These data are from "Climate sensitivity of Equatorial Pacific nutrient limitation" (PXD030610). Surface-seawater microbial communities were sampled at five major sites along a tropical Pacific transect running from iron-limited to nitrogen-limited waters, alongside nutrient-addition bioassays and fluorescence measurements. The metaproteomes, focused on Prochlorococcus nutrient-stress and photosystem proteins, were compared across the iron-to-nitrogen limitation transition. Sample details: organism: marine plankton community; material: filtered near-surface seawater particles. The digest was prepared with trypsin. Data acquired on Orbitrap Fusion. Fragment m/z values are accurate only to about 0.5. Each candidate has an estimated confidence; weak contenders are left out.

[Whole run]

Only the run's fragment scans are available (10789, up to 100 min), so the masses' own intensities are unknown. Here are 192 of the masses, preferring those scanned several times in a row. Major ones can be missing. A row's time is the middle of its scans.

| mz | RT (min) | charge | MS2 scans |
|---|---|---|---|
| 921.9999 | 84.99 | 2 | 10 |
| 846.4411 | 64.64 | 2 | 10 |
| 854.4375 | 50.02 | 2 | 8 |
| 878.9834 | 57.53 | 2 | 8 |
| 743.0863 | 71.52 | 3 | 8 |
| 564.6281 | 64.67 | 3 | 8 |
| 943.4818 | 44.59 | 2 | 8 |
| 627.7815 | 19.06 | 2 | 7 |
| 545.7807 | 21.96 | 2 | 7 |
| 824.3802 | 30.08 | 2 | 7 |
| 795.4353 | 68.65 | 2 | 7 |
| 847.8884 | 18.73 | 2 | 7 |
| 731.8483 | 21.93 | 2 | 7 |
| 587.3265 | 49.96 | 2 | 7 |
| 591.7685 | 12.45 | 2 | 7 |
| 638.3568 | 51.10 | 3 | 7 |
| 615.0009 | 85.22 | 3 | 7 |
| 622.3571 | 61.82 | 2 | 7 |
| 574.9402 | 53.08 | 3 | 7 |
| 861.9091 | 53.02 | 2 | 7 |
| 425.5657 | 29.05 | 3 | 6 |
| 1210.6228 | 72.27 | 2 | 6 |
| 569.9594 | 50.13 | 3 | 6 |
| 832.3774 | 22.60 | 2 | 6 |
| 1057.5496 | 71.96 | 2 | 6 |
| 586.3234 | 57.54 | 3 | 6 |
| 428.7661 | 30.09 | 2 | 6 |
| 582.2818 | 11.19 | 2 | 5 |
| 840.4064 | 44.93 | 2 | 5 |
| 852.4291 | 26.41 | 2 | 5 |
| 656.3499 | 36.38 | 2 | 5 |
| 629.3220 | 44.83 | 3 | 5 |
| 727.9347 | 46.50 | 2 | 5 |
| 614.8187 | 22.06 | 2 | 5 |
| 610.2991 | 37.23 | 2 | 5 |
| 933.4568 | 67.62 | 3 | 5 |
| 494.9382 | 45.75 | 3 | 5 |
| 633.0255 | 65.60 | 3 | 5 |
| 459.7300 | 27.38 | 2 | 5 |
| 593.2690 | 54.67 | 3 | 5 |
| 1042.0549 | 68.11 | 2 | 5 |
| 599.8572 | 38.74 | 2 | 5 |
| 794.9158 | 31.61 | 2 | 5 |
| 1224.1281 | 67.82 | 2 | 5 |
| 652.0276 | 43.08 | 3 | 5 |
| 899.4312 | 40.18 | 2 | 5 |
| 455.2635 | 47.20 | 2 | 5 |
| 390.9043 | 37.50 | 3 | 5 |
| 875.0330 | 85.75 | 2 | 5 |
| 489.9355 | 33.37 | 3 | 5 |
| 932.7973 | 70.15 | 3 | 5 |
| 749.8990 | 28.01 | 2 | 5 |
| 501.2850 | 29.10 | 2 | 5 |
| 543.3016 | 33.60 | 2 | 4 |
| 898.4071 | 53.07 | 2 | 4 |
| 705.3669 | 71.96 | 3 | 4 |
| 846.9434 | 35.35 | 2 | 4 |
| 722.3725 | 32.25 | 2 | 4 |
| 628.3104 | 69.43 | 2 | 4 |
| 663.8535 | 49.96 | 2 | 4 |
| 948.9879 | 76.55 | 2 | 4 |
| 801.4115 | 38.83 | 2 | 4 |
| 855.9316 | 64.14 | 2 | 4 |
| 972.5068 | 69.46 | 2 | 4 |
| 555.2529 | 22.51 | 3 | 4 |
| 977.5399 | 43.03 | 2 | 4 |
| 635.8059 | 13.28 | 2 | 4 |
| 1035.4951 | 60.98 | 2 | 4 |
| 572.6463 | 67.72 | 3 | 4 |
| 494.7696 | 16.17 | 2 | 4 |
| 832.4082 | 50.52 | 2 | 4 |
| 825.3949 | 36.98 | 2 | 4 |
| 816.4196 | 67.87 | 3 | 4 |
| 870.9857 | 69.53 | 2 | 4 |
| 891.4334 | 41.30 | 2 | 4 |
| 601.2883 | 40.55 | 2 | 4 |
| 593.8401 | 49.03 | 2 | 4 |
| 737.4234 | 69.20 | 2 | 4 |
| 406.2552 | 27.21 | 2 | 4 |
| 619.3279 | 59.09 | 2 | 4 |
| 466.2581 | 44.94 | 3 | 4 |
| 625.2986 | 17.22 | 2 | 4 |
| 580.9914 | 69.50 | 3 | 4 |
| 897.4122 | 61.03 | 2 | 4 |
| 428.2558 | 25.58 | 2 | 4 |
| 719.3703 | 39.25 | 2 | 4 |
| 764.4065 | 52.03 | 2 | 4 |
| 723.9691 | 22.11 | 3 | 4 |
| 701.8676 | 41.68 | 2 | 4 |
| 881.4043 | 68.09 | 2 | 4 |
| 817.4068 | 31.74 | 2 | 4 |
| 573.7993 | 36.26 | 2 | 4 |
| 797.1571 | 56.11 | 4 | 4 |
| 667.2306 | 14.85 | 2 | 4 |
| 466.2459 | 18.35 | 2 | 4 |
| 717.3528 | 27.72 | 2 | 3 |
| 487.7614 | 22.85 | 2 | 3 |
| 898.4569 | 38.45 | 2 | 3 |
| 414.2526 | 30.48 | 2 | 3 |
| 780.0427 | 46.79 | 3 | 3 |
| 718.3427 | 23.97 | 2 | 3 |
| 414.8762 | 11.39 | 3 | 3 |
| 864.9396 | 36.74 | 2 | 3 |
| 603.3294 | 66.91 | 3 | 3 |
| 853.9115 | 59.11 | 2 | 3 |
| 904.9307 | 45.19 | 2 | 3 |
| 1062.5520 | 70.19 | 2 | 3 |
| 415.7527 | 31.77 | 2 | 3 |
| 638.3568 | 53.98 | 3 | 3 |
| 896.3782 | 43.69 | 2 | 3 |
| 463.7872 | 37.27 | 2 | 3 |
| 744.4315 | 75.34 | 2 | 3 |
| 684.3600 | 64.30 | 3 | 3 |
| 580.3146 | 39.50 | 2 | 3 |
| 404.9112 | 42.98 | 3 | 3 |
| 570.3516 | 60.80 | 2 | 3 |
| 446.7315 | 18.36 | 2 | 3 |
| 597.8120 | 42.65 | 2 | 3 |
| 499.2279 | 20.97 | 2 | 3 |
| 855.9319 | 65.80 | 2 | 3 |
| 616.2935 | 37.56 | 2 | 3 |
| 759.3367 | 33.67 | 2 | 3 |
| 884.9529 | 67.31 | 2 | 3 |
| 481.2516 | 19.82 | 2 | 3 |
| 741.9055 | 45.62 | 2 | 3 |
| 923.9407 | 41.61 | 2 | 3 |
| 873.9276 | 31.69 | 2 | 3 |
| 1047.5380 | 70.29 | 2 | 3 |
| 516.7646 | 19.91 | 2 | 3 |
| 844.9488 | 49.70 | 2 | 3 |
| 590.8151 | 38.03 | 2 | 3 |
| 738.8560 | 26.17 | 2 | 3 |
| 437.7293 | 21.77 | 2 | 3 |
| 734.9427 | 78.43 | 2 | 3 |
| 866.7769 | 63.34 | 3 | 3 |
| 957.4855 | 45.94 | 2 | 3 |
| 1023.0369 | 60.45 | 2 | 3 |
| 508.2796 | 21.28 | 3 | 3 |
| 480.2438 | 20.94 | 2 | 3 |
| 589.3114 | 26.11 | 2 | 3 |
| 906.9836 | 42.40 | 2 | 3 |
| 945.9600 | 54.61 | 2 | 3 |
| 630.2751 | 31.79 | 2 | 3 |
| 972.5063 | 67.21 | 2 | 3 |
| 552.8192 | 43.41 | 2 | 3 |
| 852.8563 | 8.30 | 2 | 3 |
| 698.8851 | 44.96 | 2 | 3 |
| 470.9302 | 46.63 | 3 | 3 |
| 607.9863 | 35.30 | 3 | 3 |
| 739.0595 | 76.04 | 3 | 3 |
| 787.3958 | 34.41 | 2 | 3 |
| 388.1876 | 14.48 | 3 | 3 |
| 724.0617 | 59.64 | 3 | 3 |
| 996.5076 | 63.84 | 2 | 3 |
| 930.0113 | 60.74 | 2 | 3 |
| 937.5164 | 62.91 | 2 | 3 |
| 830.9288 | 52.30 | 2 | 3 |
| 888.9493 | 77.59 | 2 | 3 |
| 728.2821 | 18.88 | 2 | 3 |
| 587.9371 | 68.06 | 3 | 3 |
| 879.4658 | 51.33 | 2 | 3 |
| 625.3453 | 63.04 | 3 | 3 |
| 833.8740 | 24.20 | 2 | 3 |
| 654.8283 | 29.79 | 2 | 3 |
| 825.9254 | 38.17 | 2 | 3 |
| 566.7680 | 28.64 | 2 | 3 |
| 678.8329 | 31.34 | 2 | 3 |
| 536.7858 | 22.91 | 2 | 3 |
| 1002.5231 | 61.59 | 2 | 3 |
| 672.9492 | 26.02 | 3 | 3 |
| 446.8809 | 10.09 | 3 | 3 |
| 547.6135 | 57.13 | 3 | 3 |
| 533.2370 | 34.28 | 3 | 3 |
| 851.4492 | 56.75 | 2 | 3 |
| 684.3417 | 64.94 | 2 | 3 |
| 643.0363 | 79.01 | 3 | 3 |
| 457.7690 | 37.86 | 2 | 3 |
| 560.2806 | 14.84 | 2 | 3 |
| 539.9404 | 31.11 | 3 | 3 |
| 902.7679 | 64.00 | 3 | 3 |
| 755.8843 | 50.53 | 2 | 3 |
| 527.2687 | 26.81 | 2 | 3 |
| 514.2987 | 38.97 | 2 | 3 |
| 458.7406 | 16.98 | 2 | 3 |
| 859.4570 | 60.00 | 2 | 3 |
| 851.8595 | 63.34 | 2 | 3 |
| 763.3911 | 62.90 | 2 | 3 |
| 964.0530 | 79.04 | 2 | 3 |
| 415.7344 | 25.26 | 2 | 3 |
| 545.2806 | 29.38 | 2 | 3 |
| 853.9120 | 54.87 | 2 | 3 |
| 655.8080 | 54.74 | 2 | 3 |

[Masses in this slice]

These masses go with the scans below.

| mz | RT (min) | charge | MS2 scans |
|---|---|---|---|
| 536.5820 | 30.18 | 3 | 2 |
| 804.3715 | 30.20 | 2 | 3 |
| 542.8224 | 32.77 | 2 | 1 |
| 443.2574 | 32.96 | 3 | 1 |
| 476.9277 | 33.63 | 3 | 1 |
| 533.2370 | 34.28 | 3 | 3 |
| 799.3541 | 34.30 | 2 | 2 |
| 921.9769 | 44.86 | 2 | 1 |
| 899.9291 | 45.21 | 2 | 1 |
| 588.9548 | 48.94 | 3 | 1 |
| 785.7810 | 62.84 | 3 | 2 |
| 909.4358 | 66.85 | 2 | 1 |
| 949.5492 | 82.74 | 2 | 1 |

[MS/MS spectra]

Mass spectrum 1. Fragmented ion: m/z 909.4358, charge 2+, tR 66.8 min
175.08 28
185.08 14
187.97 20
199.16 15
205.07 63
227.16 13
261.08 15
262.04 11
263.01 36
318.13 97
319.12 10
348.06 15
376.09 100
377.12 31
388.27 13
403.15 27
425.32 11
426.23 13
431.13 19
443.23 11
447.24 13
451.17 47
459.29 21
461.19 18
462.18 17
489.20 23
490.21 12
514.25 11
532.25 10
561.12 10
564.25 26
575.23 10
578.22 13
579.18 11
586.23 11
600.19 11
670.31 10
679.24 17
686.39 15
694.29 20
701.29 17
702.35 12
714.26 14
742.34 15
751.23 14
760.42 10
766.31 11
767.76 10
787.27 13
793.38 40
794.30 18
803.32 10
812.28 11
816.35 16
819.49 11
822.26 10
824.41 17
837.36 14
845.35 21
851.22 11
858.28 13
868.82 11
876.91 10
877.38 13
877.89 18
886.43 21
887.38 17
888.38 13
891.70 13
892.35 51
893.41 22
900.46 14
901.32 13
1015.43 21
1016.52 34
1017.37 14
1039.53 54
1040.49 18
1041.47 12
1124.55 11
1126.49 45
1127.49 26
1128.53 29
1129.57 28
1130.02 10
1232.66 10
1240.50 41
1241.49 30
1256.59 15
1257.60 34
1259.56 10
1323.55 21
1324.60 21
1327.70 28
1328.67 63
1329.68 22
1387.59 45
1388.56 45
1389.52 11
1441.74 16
Fragment assignments:
175.08	y1 +R
451.17	y3 +FE
564.25	y4 +I
679.24	y5 +D
793.38	y6 +N
892.35	y7 +V
1039.53	y8 +F
1126.49	y9 +S
1240.50	y10 +N
1387.59	y11 +M(+15.99)
694.29	y11^2+
318.13	b3 +AM(+15.99)V
431.13	b4 +I
578.22	b5 +M(+15.99)
403.15	a4
900.46	p-H2O^2+
794.30	y6 isotope
893.41	y7 isotope
1040.49	y8 isotope
1127.49	y9 isotope
1241.49	y10 isotope
1388.56	y11 isotope
Matches:
1) AM(+15.99)VIM(+15.99)NSFVNDIFER - 0.99

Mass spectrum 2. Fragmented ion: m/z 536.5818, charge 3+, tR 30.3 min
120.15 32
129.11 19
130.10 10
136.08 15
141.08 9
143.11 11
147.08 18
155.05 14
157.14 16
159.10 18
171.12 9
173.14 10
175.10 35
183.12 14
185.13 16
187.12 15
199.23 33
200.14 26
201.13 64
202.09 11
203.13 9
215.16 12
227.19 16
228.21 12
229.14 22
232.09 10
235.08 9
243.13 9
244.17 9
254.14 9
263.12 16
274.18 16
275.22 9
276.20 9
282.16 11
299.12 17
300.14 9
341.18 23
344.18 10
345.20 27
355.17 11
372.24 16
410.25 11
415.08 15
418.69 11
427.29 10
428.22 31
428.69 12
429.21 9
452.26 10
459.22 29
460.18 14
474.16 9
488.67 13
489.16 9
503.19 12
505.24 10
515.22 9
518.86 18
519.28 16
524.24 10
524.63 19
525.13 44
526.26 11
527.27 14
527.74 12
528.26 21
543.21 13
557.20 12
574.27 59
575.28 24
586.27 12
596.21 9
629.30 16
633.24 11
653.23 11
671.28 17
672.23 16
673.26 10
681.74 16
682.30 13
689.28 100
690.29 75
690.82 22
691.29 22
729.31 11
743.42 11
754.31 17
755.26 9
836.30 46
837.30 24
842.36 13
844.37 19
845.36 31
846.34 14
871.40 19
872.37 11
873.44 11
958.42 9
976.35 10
Fragment assignments:
175.10	y1 +R
274.18	y2 +V
345.20	y3 +A
459.22	y4 +N
574.27	y5 +D
689.28	y6 +D
836.30	y7 +F
418.69	y7^2+
299.12	b3 +QAV
428.22	b4 +E
543.21	b5 +D
671.28	b7 +AG
557.20	y5-NH3
282.16	b3-NH3
596.21	b6-H2O
120.15	Imm-F
837.30	y7 isotope
Matches:
1) QAVEDAGTFDDNAVR - 0.99

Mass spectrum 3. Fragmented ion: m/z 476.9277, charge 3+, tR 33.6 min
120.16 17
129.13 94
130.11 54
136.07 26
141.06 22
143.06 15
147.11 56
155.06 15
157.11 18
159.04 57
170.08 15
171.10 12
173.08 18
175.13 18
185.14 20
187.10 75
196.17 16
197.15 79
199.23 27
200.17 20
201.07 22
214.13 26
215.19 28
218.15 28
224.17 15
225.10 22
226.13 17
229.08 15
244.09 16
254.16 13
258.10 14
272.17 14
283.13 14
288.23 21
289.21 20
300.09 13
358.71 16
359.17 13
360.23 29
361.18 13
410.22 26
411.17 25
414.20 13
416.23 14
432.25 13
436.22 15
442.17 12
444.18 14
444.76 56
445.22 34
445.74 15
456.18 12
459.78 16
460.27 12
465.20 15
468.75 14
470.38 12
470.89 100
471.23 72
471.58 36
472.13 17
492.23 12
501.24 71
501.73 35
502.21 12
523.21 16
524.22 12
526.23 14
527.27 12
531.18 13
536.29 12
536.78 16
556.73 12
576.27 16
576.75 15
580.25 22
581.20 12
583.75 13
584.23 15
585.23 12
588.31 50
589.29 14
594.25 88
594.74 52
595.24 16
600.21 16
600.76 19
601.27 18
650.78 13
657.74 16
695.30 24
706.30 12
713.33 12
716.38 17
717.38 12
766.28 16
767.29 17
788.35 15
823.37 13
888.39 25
Fragment assignments:
147.11	y1 +K
218.15	y2 +A
289.21	y3 +A
360.23	y4 +A
588.31	y6 +ID
716.38	y7 +K
358.71	y7^2+
416.23	y8^2+ +D
888.39	y9 +G
444.76	y9^2+
501.24	y10^2+ +L
594.25	y12^2+ +GE
713.33	b7
129.13	y1-H2O
224.17	b2-H2O
225.10	b2-NH3
410.22	b4-H2O
214.13	a2
470.89	p-H2O^3+
589.29	y6 isotope
Matches:
1) QLGELGDKIDAAAK - 0.99

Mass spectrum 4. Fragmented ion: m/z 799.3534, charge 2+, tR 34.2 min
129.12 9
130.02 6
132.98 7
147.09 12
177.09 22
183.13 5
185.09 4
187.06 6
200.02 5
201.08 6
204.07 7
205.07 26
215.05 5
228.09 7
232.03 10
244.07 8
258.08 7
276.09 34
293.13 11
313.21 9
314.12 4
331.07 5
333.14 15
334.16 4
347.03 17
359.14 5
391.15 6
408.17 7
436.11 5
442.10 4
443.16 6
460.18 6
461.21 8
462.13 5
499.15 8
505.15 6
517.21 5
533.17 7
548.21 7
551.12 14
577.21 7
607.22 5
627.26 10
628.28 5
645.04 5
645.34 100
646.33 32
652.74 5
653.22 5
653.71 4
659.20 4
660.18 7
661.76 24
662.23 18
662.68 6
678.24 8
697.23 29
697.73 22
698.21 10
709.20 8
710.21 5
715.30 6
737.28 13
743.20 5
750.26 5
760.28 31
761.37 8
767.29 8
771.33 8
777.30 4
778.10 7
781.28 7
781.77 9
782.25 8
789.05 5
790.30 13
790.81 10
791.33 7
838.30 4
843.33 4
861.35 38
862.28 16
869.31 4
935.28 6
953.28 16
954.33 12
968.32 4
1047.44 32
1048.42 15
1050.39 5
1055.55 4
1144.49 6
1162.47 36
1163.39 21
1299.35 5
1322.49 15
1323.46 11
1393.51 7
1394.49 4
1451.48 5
Fragment assignments:
147.09	y1 +K
333.14	y3 +GE
461.21	y4 +K
548.21	y5 +S
645.34	y6 +P
760.28	y7 +D
861.35	y8 +T
1047.44	y9 +W
1162.47	y10 +D
1393.51	y12 +AC(+57.02)
697.23	y12^2+
205.07	b2 +GF
436.11	b4 +AC(+57.02)
551.12	b5 +D
737.28	b6 +W
838.30	b7 +T
953.28	b8 +D
1050.39	b9 +P
1451.48	b13
129.12	y1-H2O
443.16	y4-H2O
627.26	y6-H2O
743.20	y7-NH3
843.33	y8-H2O
1144.49	y10-H2O
187.06	b2-H2O
533.17	b5-H2O
935.28	b8-H2O
177.09	a2
408.17	a4
709.20	a6
276.09	y2 or b3
661.76	y11^2+ or b12^2+
1322.49	y11 or b12
790.30	p-H2O^2+
646.33	y6 isotope
761.37	y7 isotope
862.28	y8 isotope
954.33	b8 isotope
1048.42	y9 isotope
1163.39	y10 isotope
1394.49	y12 isotope
Matches:
1) GFAC(+57.02)DWTDPSKGEK - 0.99

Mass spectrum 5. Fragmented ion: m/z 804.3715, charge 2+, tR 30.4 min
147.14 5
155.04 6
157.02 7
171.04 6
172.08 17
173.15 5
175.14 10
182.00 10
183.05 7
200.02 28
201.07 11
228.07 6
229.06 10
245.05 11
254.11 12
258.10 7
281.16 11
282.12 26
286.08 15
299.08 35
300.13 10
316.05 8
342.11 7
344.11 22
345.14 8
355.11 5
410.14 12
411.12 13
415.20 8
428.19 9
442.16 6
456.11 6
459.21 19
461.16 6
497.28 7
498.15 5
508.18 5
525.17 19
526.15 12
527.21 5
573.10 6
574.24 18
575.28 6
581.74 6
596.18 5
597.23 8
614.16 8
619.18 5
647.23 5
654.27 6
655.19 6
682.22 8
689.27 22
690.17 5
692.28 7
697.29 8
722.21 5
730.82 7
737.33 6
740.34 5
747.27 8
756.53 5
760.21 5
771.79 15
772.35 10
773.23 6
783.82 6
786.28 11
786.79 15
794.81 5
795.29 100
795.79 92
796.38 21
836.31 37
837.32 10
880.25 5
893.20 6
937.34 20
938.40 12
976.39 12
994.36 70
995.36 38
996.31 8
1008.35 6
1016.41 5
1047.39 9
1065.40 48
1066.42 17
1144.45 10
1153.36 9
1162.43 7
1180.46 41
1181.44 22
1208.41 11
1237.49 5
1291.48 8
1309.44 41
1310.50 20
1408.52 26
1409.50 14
The same neutral mass as scan 2, in a different charge state and at about the same time. Shared peaks include that scan's b3, b4, y1, y3, y4, y5, y6 and y7.
Fragment assignments:
175.14	y1 +R
345.14	y3 +AV
459.21	y4 +N
574.24	y5 +D
689.27	y6 +D
836.31	y7 +F
937.34	y8 +T
994.36	y9 +G
1065.40	y10 +A
1180.46	y11 +D
1309.44	y12 +E
1408.52	y13 +V
740.34	y14^2+ +A
200.02	b2 +QA
299.08	b3 +V
428.19	b4 +E
614.16	b6 +DA
772.35	b8 +GT
157.02	y1-H2O
442.16	y4-NH3
976.39	y9-H2O
1047.39	y10-H2O
1162.43	y11-H2O
1291.48	y12-H2O
182.00	b2-H2O
281.16	b3-H2O
282.12	b3-NH3
410.14	b4-H2O
411.12	b4-NH3
525.17	b5-H2O
596.18	b6-H2O
597.23	b6-NH3
654.27	b7-NH3
1016.41	b10-H2O
172.08	a2
795.29	p-H2O^2+
575.28	y5 isotope
690.17	y6 isotope
773.23	b8 isotope
837.32	y7 isotope
938.40	y8 isotope
995.36	y9 isotope
1066.42	y10 isotope
1181.44	y11 isotope
1310.50	y12 isotope
1409.50	y13 isotope
Matches:
1) QAVEDAGTFDDNAVR - 0.99

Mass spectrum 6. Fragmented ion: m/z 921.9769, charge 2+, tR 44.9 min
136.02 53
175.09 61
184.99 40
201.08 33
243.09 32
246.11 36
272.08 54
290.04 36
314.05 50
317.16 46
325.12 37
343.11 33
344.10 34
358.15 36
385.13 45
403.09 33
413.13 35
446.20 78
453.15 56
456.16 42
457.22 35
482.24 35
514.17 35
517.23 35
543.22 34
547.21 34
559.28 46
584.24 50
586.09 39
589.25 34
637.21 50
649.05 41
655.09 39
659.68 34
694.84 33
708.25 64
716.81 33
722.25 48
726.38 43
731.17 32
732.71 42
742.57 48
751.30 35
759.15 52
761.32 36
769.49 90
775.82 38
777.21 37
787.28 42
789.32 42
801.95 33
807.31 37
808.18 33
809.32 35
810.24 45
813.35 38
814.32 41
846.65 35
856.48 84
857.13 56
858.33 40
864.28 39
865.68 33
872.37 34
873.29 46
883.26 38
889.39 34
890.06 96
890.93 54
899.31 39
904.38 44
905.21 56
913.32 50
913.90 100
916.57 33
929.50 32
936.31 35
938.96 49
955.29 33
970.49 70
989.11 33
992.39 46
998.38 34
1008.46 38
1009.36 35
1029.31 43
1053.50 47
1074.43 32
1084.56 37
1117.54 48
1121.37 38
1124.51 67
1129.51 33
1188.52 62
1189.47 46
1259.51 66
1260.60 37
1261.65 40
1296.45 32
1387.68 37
Fragment assignments:
175.09	y1 +R
246.11	y2 +A
317.16	y3 +A
446.20	y4 +E
559.28	y5 +L
769.49	y7 +PL
856.48	y8 +S
970.49	y9 +N
1117.54	y10 +M(+15.99)
1188.52	y11 +A
1259.51	y12 +A
1387.68	y13 +Q
314.05	b3 +AIE
385.13	b4 +A
456.16	b5 +A
584.24	b6 +Q
726.38	b8 +AA
873.29	b9 +M(+15.99)
1074.43	b11 +NS
1189.47	y11 isotope
1260.60	y12 isotope
Matches:
1) AIEAAQAAM(+15.99)NSPLLEAAR - 0.50
2) ALEAAQAAM(+15.99)NSPLLEAAR - 0.50

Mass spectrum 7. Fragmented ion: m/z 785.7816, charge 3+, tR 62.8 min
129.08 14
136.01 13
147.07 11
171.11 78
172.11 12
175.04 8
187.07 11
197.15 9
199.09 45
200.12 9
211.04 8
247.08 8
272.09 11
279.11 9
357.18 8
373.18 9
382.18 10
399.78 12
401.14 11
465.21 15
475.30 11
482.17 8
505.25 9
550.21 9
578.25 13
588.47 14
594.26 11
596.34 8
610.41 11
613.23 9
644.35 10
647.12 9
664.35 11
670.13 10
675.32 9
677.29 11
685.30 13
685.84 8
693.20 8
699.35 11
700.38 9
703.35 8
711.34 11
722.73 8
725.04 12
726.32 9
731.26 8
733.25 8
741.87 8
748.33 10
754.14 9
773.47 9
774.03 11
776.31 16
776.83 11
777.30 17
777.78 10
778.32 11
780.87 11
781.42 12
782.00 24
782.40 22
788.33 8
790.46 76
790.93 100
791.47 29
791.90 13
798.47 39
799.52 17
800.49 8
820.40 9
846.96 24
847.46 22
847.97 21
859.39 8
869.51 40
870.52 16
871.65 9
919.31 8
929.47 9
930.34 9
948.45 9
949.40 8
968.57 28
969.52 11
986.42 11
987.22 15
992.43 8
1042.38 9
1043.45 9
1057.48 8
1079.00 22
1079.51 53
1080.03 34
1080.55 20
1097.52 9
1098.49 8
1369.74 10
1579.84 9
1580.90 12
Fragment assignments:
147.07	y1 +K
475.30	y4 +SKI
588.47	y5 +I
798.47	y7 +PI
399.78	y7^2+
869.51	y8 +A
968.57	y9 +V
1097.52	y10 +E
1369.74	y13 +GNT
741.87	y14^2+ +L
1579.84	y15 +P
790.93	y15^2+
846.96	y16^2+ +L
1079.51	y20^2+
199.09	b2 +VV
776.31	b7
986.42	b9 +PL
1043.45	b10 +G
129.08	y1-H2O
919.31	y17-H2O^2+
482.17	b5-H2O
171.11	a2
357.18	a4
748.33	a7
685.30	y13^2+ or b13-H2O^2+
781.42	y7-NH3 or y15-H2O^2+
136.01	Imm-Y
799.52	y7 isotope
870.52	y8 isotope
969.52	y9 isotope
1098.49	y10 isotope
Matches:
1) VVGEDYLPLGNTEVAPIISKIK - 0.99

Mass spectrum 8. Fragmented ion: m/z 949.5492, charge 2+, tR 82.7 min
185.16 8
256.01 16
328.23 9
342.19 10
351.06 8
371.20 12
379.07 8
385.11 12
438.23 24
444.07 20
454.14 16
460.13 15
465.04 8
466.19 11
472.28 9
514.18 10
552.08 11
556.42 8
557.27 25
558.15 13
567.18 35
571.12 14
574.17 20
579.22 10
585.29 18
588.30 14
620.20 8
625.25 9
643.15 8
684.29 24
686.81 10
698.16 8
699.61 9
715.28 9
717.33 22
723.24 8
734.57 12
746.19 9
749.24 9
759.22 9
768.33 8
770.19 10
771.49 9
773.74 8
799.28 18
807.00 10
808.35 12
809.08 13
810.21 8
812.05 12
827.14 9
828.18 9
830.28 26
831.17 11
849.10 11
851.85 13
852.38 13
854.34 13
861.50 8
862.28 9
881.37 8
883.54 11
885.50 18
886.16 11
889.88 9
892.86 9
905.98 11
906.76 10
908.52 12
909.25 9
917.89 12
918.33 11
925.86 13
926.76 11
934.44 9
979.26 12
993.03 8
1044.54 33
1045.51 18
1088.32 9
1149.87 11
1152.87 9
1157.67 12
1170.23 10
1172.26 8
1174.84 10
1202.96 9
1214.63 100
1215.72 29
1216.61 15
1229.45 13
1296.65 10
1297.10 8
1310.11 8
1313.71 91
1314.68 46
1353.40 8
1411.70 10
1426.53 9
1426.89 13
Fragment assignments:
588.30	y5
717.33	y6 +E
830.28	y7 +L
1044.54	y9 +TL
1157.67	y10 +L
1214.63	y11 +G
1313.71	y12 +V
1426.89	y13 +I
185.16	b2 +AL
256.01	b3 +A
385.11	b4 +E
472.28	b5 +S
585.29	b6 +I
684.29	b7 +V
371.20	y3-H2O
1296.65	y12-NH3
454.14	b5-H2O
567.18	b6-H2O
723.24	b8-H2O
557.27	a6
831.17	y7 isotope
1045.51	y9 isotope
1215.72	y11 isotope
1314.68	y12 isotope
Matches:
1) ALAESIVGLTLLEAQELK - 0.99

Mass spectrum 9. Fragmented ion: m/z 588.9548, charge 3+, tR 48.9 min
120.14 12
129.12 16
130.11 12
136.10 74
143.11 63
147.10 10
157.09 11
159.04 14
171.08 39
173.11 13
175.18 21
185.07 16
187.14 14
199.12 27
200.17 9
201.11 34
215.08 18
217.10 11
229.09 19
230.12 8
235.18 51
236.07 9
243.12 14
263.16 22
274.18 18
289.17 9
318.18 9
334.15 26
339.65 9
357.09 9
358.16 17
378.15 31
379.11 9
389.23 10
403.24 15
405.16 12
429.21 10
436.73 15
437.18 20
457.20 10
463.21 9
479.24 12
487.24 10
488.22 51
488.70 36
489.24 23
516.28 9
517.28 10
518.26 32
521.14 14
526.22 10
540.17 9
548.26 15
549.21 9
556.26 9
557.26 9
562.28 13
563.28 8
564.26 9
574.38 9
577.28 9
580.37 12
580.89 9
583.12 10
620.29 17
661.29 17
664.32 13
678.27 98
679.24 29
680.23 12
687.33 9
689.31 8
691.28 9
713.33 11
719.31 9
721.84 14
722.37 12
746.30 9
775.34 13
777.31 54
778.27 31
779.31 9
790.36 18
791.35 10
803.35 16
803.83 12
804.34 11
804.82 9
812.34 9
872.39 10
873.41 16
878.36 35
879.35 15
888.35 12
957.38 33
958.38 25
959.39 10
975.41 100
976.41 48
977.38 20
Fragment assignments:
175.18	y1 +R
274.18	y2 +V
403.24	y3 +E
518.26	y4 +D
678.27	y5 +C(+57.02)
777.31	y6 +V
878.36	y7 +T
975.41	y8 +P
488.22	y8^2+
171.08	b2 +AV
334.15	b3 +Y
548.26	b5 +VD
661.29	b6 +L
790.36	b7 +E
746.30	b13^2+
157.09	y1-H2O
143.11	a2
136.10	Imm-Y
679.24	y5 isotope
778.27	y6 isotope
791.35	b7 isotope
879.35	y7 isotope
976.41	y8 isotope
Matches:
1) AVYVDLEPTVC(+57.02)DEVR - 0.99

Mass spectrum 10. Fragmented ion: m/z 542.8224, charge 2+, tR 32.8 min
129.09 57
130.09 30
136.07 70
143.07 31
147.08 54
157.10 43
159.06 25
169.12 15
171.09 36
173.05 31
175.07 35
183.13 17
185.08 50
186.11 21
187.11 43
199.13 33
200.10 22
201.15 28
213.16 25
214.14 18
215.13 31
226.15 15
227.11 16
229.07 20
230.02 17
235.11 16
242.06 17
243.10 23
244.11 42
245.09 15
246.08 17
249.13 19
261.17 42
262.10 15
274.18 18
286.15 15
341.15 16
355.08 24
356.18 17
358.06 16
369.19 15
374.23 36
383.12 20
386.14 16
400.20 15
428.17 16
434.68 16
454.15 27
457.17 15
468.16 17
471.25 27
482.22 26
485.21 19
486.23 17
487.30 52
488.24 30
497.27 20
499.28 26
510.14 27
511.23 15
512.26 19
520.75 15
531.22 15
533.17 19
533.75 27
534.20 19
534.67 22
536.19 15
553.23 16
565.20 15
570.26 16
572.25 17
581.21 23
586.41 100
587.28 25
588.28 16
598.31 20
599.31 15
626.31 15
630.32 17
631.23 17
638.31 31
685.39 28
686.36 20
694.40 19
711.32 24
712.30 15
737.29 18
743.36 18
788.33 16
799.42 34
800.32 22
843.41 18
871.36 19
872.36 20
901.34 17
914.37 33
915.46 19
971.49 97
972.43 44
Fragment assignments:
147.08	y1 +K
261.17	y2 +N
374.23	y3 +I
487.30	y4 +I
586.41	y5 +V
685.39	y6 +V
799.42	y7 +N
914.37	y8 +D
971.49	y9 +G
171.09	b2 +IG
286.15	b3 +D
400.20	b4 +N
499.28	b5 +V
598.31	b6 +V
711.32	b7 +I
129.09	y1-H2O
243.10	y2-H2O
383.12	b4-NH3
482.22	b5-NH3
694.40	b7-NH3
143.07	a2
533.75	p-H2O^2+
587.28	y5 isotope
800.32	y7 isotope
915.46	y8 isotope
972.43	y9 isotope
Matches:
1) IGDNVVIINK - 0.99

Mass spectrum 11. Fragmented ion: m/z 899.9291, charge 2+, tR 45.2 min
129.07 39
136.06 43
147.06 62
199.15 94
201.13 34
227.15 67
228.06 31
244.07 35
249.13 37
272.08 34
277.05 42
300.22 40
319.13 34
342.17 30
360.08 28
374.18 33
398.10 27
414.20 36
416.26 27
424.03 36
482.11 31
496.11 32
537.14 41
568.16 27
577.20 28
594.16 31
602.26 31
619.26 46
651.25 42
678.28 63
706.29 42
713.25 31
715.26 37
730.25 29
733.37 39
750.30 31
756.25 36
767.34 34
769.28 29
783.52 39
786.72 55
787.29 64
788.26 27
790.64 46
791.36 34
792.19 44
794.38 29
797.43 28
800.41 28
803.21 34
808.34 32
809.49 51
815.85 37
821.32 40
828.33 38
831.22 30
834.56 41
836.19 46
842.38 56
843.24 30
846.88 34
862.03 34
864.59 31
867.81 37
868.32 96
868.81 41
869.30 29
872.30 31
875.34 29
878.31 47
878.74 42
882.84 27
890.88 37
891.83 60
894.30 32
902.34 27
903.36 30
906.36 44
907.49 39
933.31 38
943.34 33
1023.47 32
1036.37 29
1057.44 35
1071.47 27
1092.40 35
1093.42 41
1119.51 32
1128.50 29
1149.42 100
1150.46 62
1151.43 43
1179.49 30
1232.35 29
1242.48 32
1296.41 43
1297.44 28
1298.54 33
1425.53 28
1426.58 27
Fragment assignments:
147.06	y1 +K
319.13	y3 +TA
577.20	y5 +EE
678.28	y6 +T
791.36	y7 +I
906.36	y8 +D
1092.40	y10 +GE
1149.42	y11 +G
1296.41	y12 +M(+15.99)
1425.53	y13 +E
713.25	y13^2+
227.15	b2 +IL
374.18	b3 +F
129.07	y1-H2O
875.34	b8-H2O
199.15	a2
890.88	p-H2O^2+
1150.46	y11 isotope
1297.44	y12 isotope
1426.58	y13 isotope
Matches:
1) ILFEM(+15.99)GGEDITEETAK - 0.99

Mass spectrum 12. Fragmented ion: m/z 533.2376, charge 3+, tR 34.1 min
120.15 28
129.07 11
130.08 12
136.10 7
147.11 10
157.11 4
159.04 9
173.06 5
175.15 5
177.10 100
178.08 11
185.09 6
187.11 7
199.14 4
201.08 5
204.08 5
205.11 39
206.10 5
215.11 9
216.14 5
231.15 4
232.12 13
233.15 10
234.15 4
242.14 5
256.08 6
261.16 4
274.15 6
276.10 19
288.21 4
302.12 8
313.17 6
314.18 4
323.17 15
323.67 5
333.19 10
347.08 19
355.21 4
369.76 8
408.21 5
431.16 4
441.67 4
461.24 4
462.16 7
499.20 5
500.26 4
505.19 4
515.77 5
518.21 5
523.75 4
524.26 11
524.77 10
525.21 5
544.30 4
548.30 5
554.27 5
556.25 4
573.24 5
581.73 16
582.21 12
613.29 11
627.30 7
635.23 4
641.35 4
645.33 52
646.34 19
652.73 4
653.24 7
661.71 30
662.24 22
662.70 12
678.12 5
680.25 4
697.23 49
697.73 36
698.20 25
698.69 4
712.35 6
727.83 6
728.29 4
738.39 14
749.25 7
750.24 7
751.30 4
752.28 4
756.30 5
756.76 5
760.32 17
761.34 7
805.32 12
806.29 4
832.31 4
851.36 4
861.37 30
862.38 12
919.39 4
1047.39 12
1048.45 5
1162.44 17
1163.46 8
Same neutral mass as scan 4, in a different charge state and at about the same time. The peaks in common include that scan's y4, y5, y6, y7, y8, y9, y10 and y12^2+.
Fragment assignments:
147.11	y1 +K
333.19	y3 +GE
461.24	y4 +K
548.30	y5 +S
645.33	y6 +P
323.17	y6^2+
760.32	y7 +D
861.37	y8 +T
431.16	y8^2+
1047.39	y9 +W
524.26	y9^2+
1162.44	y10 +D
581.73	y10^2+
697.23	y12^2+ +AC(+57.02)
205.11	b2 +GF
129.07	y1-H2O
130.08	y1-NH3
627.30	y6-H2O
177.10	a2
276.10	y2 or b3
661.71	y11^2+ or b12^2+
120.15	Imm-F
159.04	Imm-W
646.34	y6 isotope
761.34	y7 isotope
862.38	y8 isotope
1048.45	y9 isotope
1163.46	y10 isotope
Matches:
1) GFAC(+57.02)DWTDPSKGEK - 0.99

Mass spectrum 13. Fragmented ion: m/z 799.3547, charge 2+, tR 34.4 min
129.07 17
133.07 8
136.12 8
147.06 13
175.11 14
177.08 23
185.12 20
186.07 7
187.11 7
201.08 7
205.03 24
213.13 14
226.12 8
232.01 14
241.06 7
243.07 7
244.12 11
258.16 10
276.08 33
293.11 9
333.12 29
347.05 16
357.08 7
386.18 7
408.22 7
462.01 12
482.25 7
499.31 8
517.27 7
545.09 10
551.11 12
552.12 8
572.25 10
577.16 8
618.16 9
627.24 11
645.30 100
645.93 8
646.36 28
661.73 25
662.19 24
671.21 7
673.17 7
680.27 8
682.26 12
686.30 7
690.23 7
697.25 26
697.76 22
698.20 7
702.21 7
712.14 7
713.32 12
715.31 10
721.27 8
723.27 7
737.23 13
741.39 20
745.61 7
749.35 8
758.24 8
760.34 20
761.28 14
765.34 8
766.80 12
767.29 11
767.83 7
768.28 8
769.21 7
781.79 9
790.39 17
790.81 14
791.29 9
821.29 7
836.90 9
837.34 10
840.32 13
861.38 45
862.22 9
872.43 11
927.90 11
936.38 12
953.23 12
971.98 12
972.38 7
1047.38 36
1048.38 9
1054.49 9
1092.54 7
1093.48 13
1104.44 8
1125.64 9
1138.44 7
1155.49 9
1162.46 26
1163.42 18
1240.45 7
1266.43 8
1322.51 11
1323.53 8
Same precursor as scan 4 and at about the same time. Recurring here: scan 4's y1, y3, y6, y7, y8, y9, y10 and y12^2+.
Fragment assignments:
147.06	y1 +K
333.12	y3 +GE
645.30	y6 +PSK
760.34	y7 +D
861.38	y8 +T
1047.38	y9 +W
1162.46	y10 +D
697.25	y12^2+ +AC(+57.02)
205.03	b2 +GF
551.11	b5 +AC(+57.02)D
737.23	b6 +W
953.23	b8 +TD
129.07	y1-H2O
627.24	y6-H2O
187.11	b2-H2O
821.29	b7-NH3
177.08	a2
408.22	a4
258.16	b3-H2O or y2-H2O
276.08	y2 or b3
661.73	y11^2+ or b12^2+
1322.51	y11 or b12
790.39	p-H2O^2+
862.22	y8 isotope
1048.38	y9 isotope
1163.42	y10 isotope
Matches:
1) GFAC(+57.02)DWTDPSKGEK - 0.99

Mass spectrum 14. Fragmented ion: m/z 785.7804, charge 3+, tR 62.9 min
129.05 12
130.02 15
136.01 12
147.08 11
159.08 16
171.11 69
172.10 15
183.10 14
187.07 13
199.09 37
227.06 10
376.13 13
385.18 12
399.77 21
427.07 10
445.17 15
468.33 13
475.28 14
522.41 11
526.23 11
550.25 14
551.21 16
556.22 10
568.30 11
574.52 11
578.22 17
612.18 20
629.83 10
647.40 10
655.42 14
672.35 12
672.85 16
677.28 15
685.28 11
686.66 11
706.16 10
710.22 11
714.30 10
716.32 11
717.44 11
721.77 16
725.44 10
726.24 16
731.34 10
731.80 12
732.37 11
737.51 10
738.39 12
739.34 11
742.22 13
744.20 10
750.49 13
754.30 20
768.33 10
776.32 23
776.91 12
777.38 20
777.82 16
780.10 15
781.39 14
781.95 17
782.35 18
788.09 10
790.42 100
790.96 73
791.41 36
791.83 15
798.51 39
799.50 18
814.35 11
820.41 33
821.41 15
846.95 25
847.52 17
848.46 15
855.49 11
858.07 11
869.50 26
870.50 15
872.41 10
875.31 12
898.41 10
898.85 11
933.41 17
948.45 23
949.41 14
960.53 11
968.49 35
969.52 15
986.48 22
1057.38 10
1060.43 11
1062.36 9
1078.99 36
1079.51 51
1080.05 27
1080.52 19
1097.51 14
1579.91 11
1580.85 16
Same precursor as scan 7 and at about the same time. Shared peaks include scan 7's y7, y7^2+, y8, y10, y14^2+, y15, y16^2+ and y20^2+.
Fragment assignments:
147.08	y1 +K
475.28	y4 +SKI
798.51	y7 +PII
399.77	y7^2+
869.50	y8 +A
1097.51	y10 +EV
742.22	y14^2+
1579.91	y15 +P
790.42	y15^2+
846.95	y16^2+ +L
1079.51	y20^2+
199.09	b2 +VV
385.18	b4 +GE
776.32	b7 +DYL
986.48	b9 +PL
629.83	b12^2+ +GNT
129.05	y1-H2O
130.02	y1-NH3
171.11	a2
685.28	y13^2+ or b13-H2O^2+
968.49	y9 or b9-H2O
136.01	Imm-Y
799.50	y7 isotope
870.50	y8 isotope
Matches:
1) VVGEDYLPLGNTEVAPIISKIK - 0.99

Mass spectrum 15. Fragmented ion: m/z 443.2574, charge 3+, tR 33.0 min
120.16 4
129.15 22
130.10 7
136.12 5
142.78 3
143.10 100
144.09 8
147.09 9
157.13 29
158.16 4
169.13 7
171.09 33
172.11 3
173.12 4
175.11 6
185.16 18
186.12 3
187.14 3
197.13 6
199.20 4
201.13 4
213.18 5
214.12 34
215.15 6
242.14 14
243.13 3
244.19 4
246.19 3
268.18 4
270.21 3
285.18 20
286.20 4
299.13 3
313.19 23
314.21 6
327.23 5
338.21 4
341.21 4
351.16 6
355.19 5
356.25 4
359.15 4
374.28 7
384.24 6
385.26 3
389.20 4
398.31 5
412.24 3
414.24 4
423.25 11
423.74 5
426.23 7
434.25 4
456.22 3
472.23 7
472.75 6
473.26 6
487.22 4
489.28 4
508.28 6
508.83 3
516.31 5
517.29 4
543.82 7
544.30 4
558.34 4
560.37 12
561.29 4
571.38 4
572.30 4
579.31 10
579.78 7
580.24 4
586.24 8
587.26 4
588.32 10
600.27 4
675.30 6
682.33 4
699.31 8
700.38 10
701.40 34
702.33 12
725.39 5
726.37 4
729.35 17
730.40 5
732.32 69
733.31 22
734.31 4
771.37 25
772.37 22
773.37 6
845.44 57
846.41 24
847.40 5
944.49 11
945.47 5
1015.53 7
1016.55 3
Fragment assignments:
147.09	y1 +K
246.19	y2 +V
374.28	y3 +K
489.28	y4 +N(+0.98)
560.37	y5 +A
675.30	y6 +D
732.32	y7 +G
845.44	y8 +L
423.25	y8^2+
944.49	y9 +V
472.75	y9^2+
1015.53	y10 +A
508.28	y10^2+
543.82	y11^2+ +A
579.31	y12^2+ +A
171.09	b2 +AV
242.14	b3 +A
313.19	b4 +A
157.13	b4^2+
384.24	b5 +A
129.15	y1-H2O
143.10	a2
214.12	a3
285.18	a4
561.29	y5 isotope
733.31	y7 isotope
846.41	y8 isotope
945.47	y9 isotope
1016.55	y10 isotope
Matches:
1) AVAAAVLGDAN(+0.98)KVK - 0.99

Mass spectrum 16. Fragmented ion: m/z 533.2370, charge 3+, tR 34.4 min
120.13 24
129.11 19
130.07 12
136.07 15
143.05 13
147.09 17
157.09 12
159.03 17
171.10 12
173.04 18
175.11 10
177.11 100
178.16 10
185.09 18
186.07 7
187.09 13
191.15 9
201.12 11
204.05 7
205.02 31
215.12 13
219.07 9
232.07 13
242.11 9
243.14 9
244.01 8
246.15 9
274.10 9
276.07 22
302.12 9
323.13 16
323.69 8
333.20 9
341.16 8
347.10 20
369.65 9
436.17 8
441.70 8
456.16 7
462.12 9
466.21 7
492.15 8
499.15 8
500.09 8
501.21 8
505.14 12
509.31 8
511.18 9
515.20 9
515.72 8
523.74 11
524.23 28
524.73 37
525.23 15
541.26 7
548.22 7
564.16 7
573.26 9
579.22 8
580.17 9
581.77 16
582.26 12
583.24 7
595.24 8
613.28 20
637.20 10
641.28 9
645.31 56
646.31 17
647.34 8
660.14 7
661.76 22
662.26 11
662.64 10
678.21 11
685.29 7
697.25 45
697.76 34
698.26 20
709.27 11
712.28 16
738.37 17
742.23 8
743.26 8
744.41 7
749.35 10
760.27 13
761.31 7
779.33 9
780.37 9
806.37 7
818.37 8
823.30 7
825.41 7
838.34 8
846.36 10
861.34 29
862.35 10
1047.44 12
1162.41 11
Same precursor as scan 12 and at about the same time. Recurring here: that scan's y6^2+, y7, y8, y9, y9^2+, y10, y10^2+ and y12^2+.
Fragment assignments:
147.09	y1 +K
333.20	y3 +GE
548.22	y5 +SK
645.31	y6 +P
323.13	y6^2+
760.27	y7 +D
861.34	y8 +T
1047.44	y9 +W
524.73	y9^2+
1162.41	y10 +D
581.77	y10^2+
697.25	y12^2+ +AC(+57.02)
205.02	b2 +GF
436.17	b4 +AC(+57.02)
838.34	b7 +DWT
177.11	a2
276.07	y2 or b3
661.76	y11^2+ or b12^2+
120.13	Imm-F
159.03	Imm-W
646.31	y6 isotope
761.31	y7 isotope
862.35	y8 isotope
Matches:
1) GFAC(+57.02)DWTDPSKGEK - 0.99

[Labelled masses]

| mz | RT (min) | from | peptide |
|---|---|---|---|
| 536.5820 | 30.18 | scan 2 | QAVEDAGTFDDNAVR |
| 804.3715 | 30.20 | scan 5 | QAVEDAGTFDDNAVR |
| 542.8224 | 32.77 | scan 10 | IGDNVVIINK |
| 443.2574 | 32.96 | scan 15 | AVAAAVLGDAN(+0.98)KVK |
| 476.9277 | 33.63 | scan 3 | QLGELGDKIDAAAK |
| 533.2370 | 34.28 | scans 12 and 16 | GFAC(+57.02)DWTDPSKGEK |
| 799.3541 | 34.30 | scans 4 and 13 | GFAC(+57.02)DWTDPSKGEK |
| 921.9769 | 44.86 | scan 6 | AIEAAQAAM(+15.99)NSPLLEAAR (I or L uncertain) |
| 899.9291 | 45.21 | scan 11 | ILFEM(+15.99)GGEDITEETAK |
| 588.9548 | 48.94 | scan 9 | AVYVDLEPTVC(+57.02)DEVR |
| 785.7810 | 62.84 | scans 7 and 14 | VVGEDYLPLGNTEVAPIISKIK |
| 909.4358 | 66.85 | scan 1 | AM(+15.99)VIM(+15.99)NSFVNDIFER |
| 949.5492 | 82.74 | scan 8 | ALAESIVGLTLLEAQELK |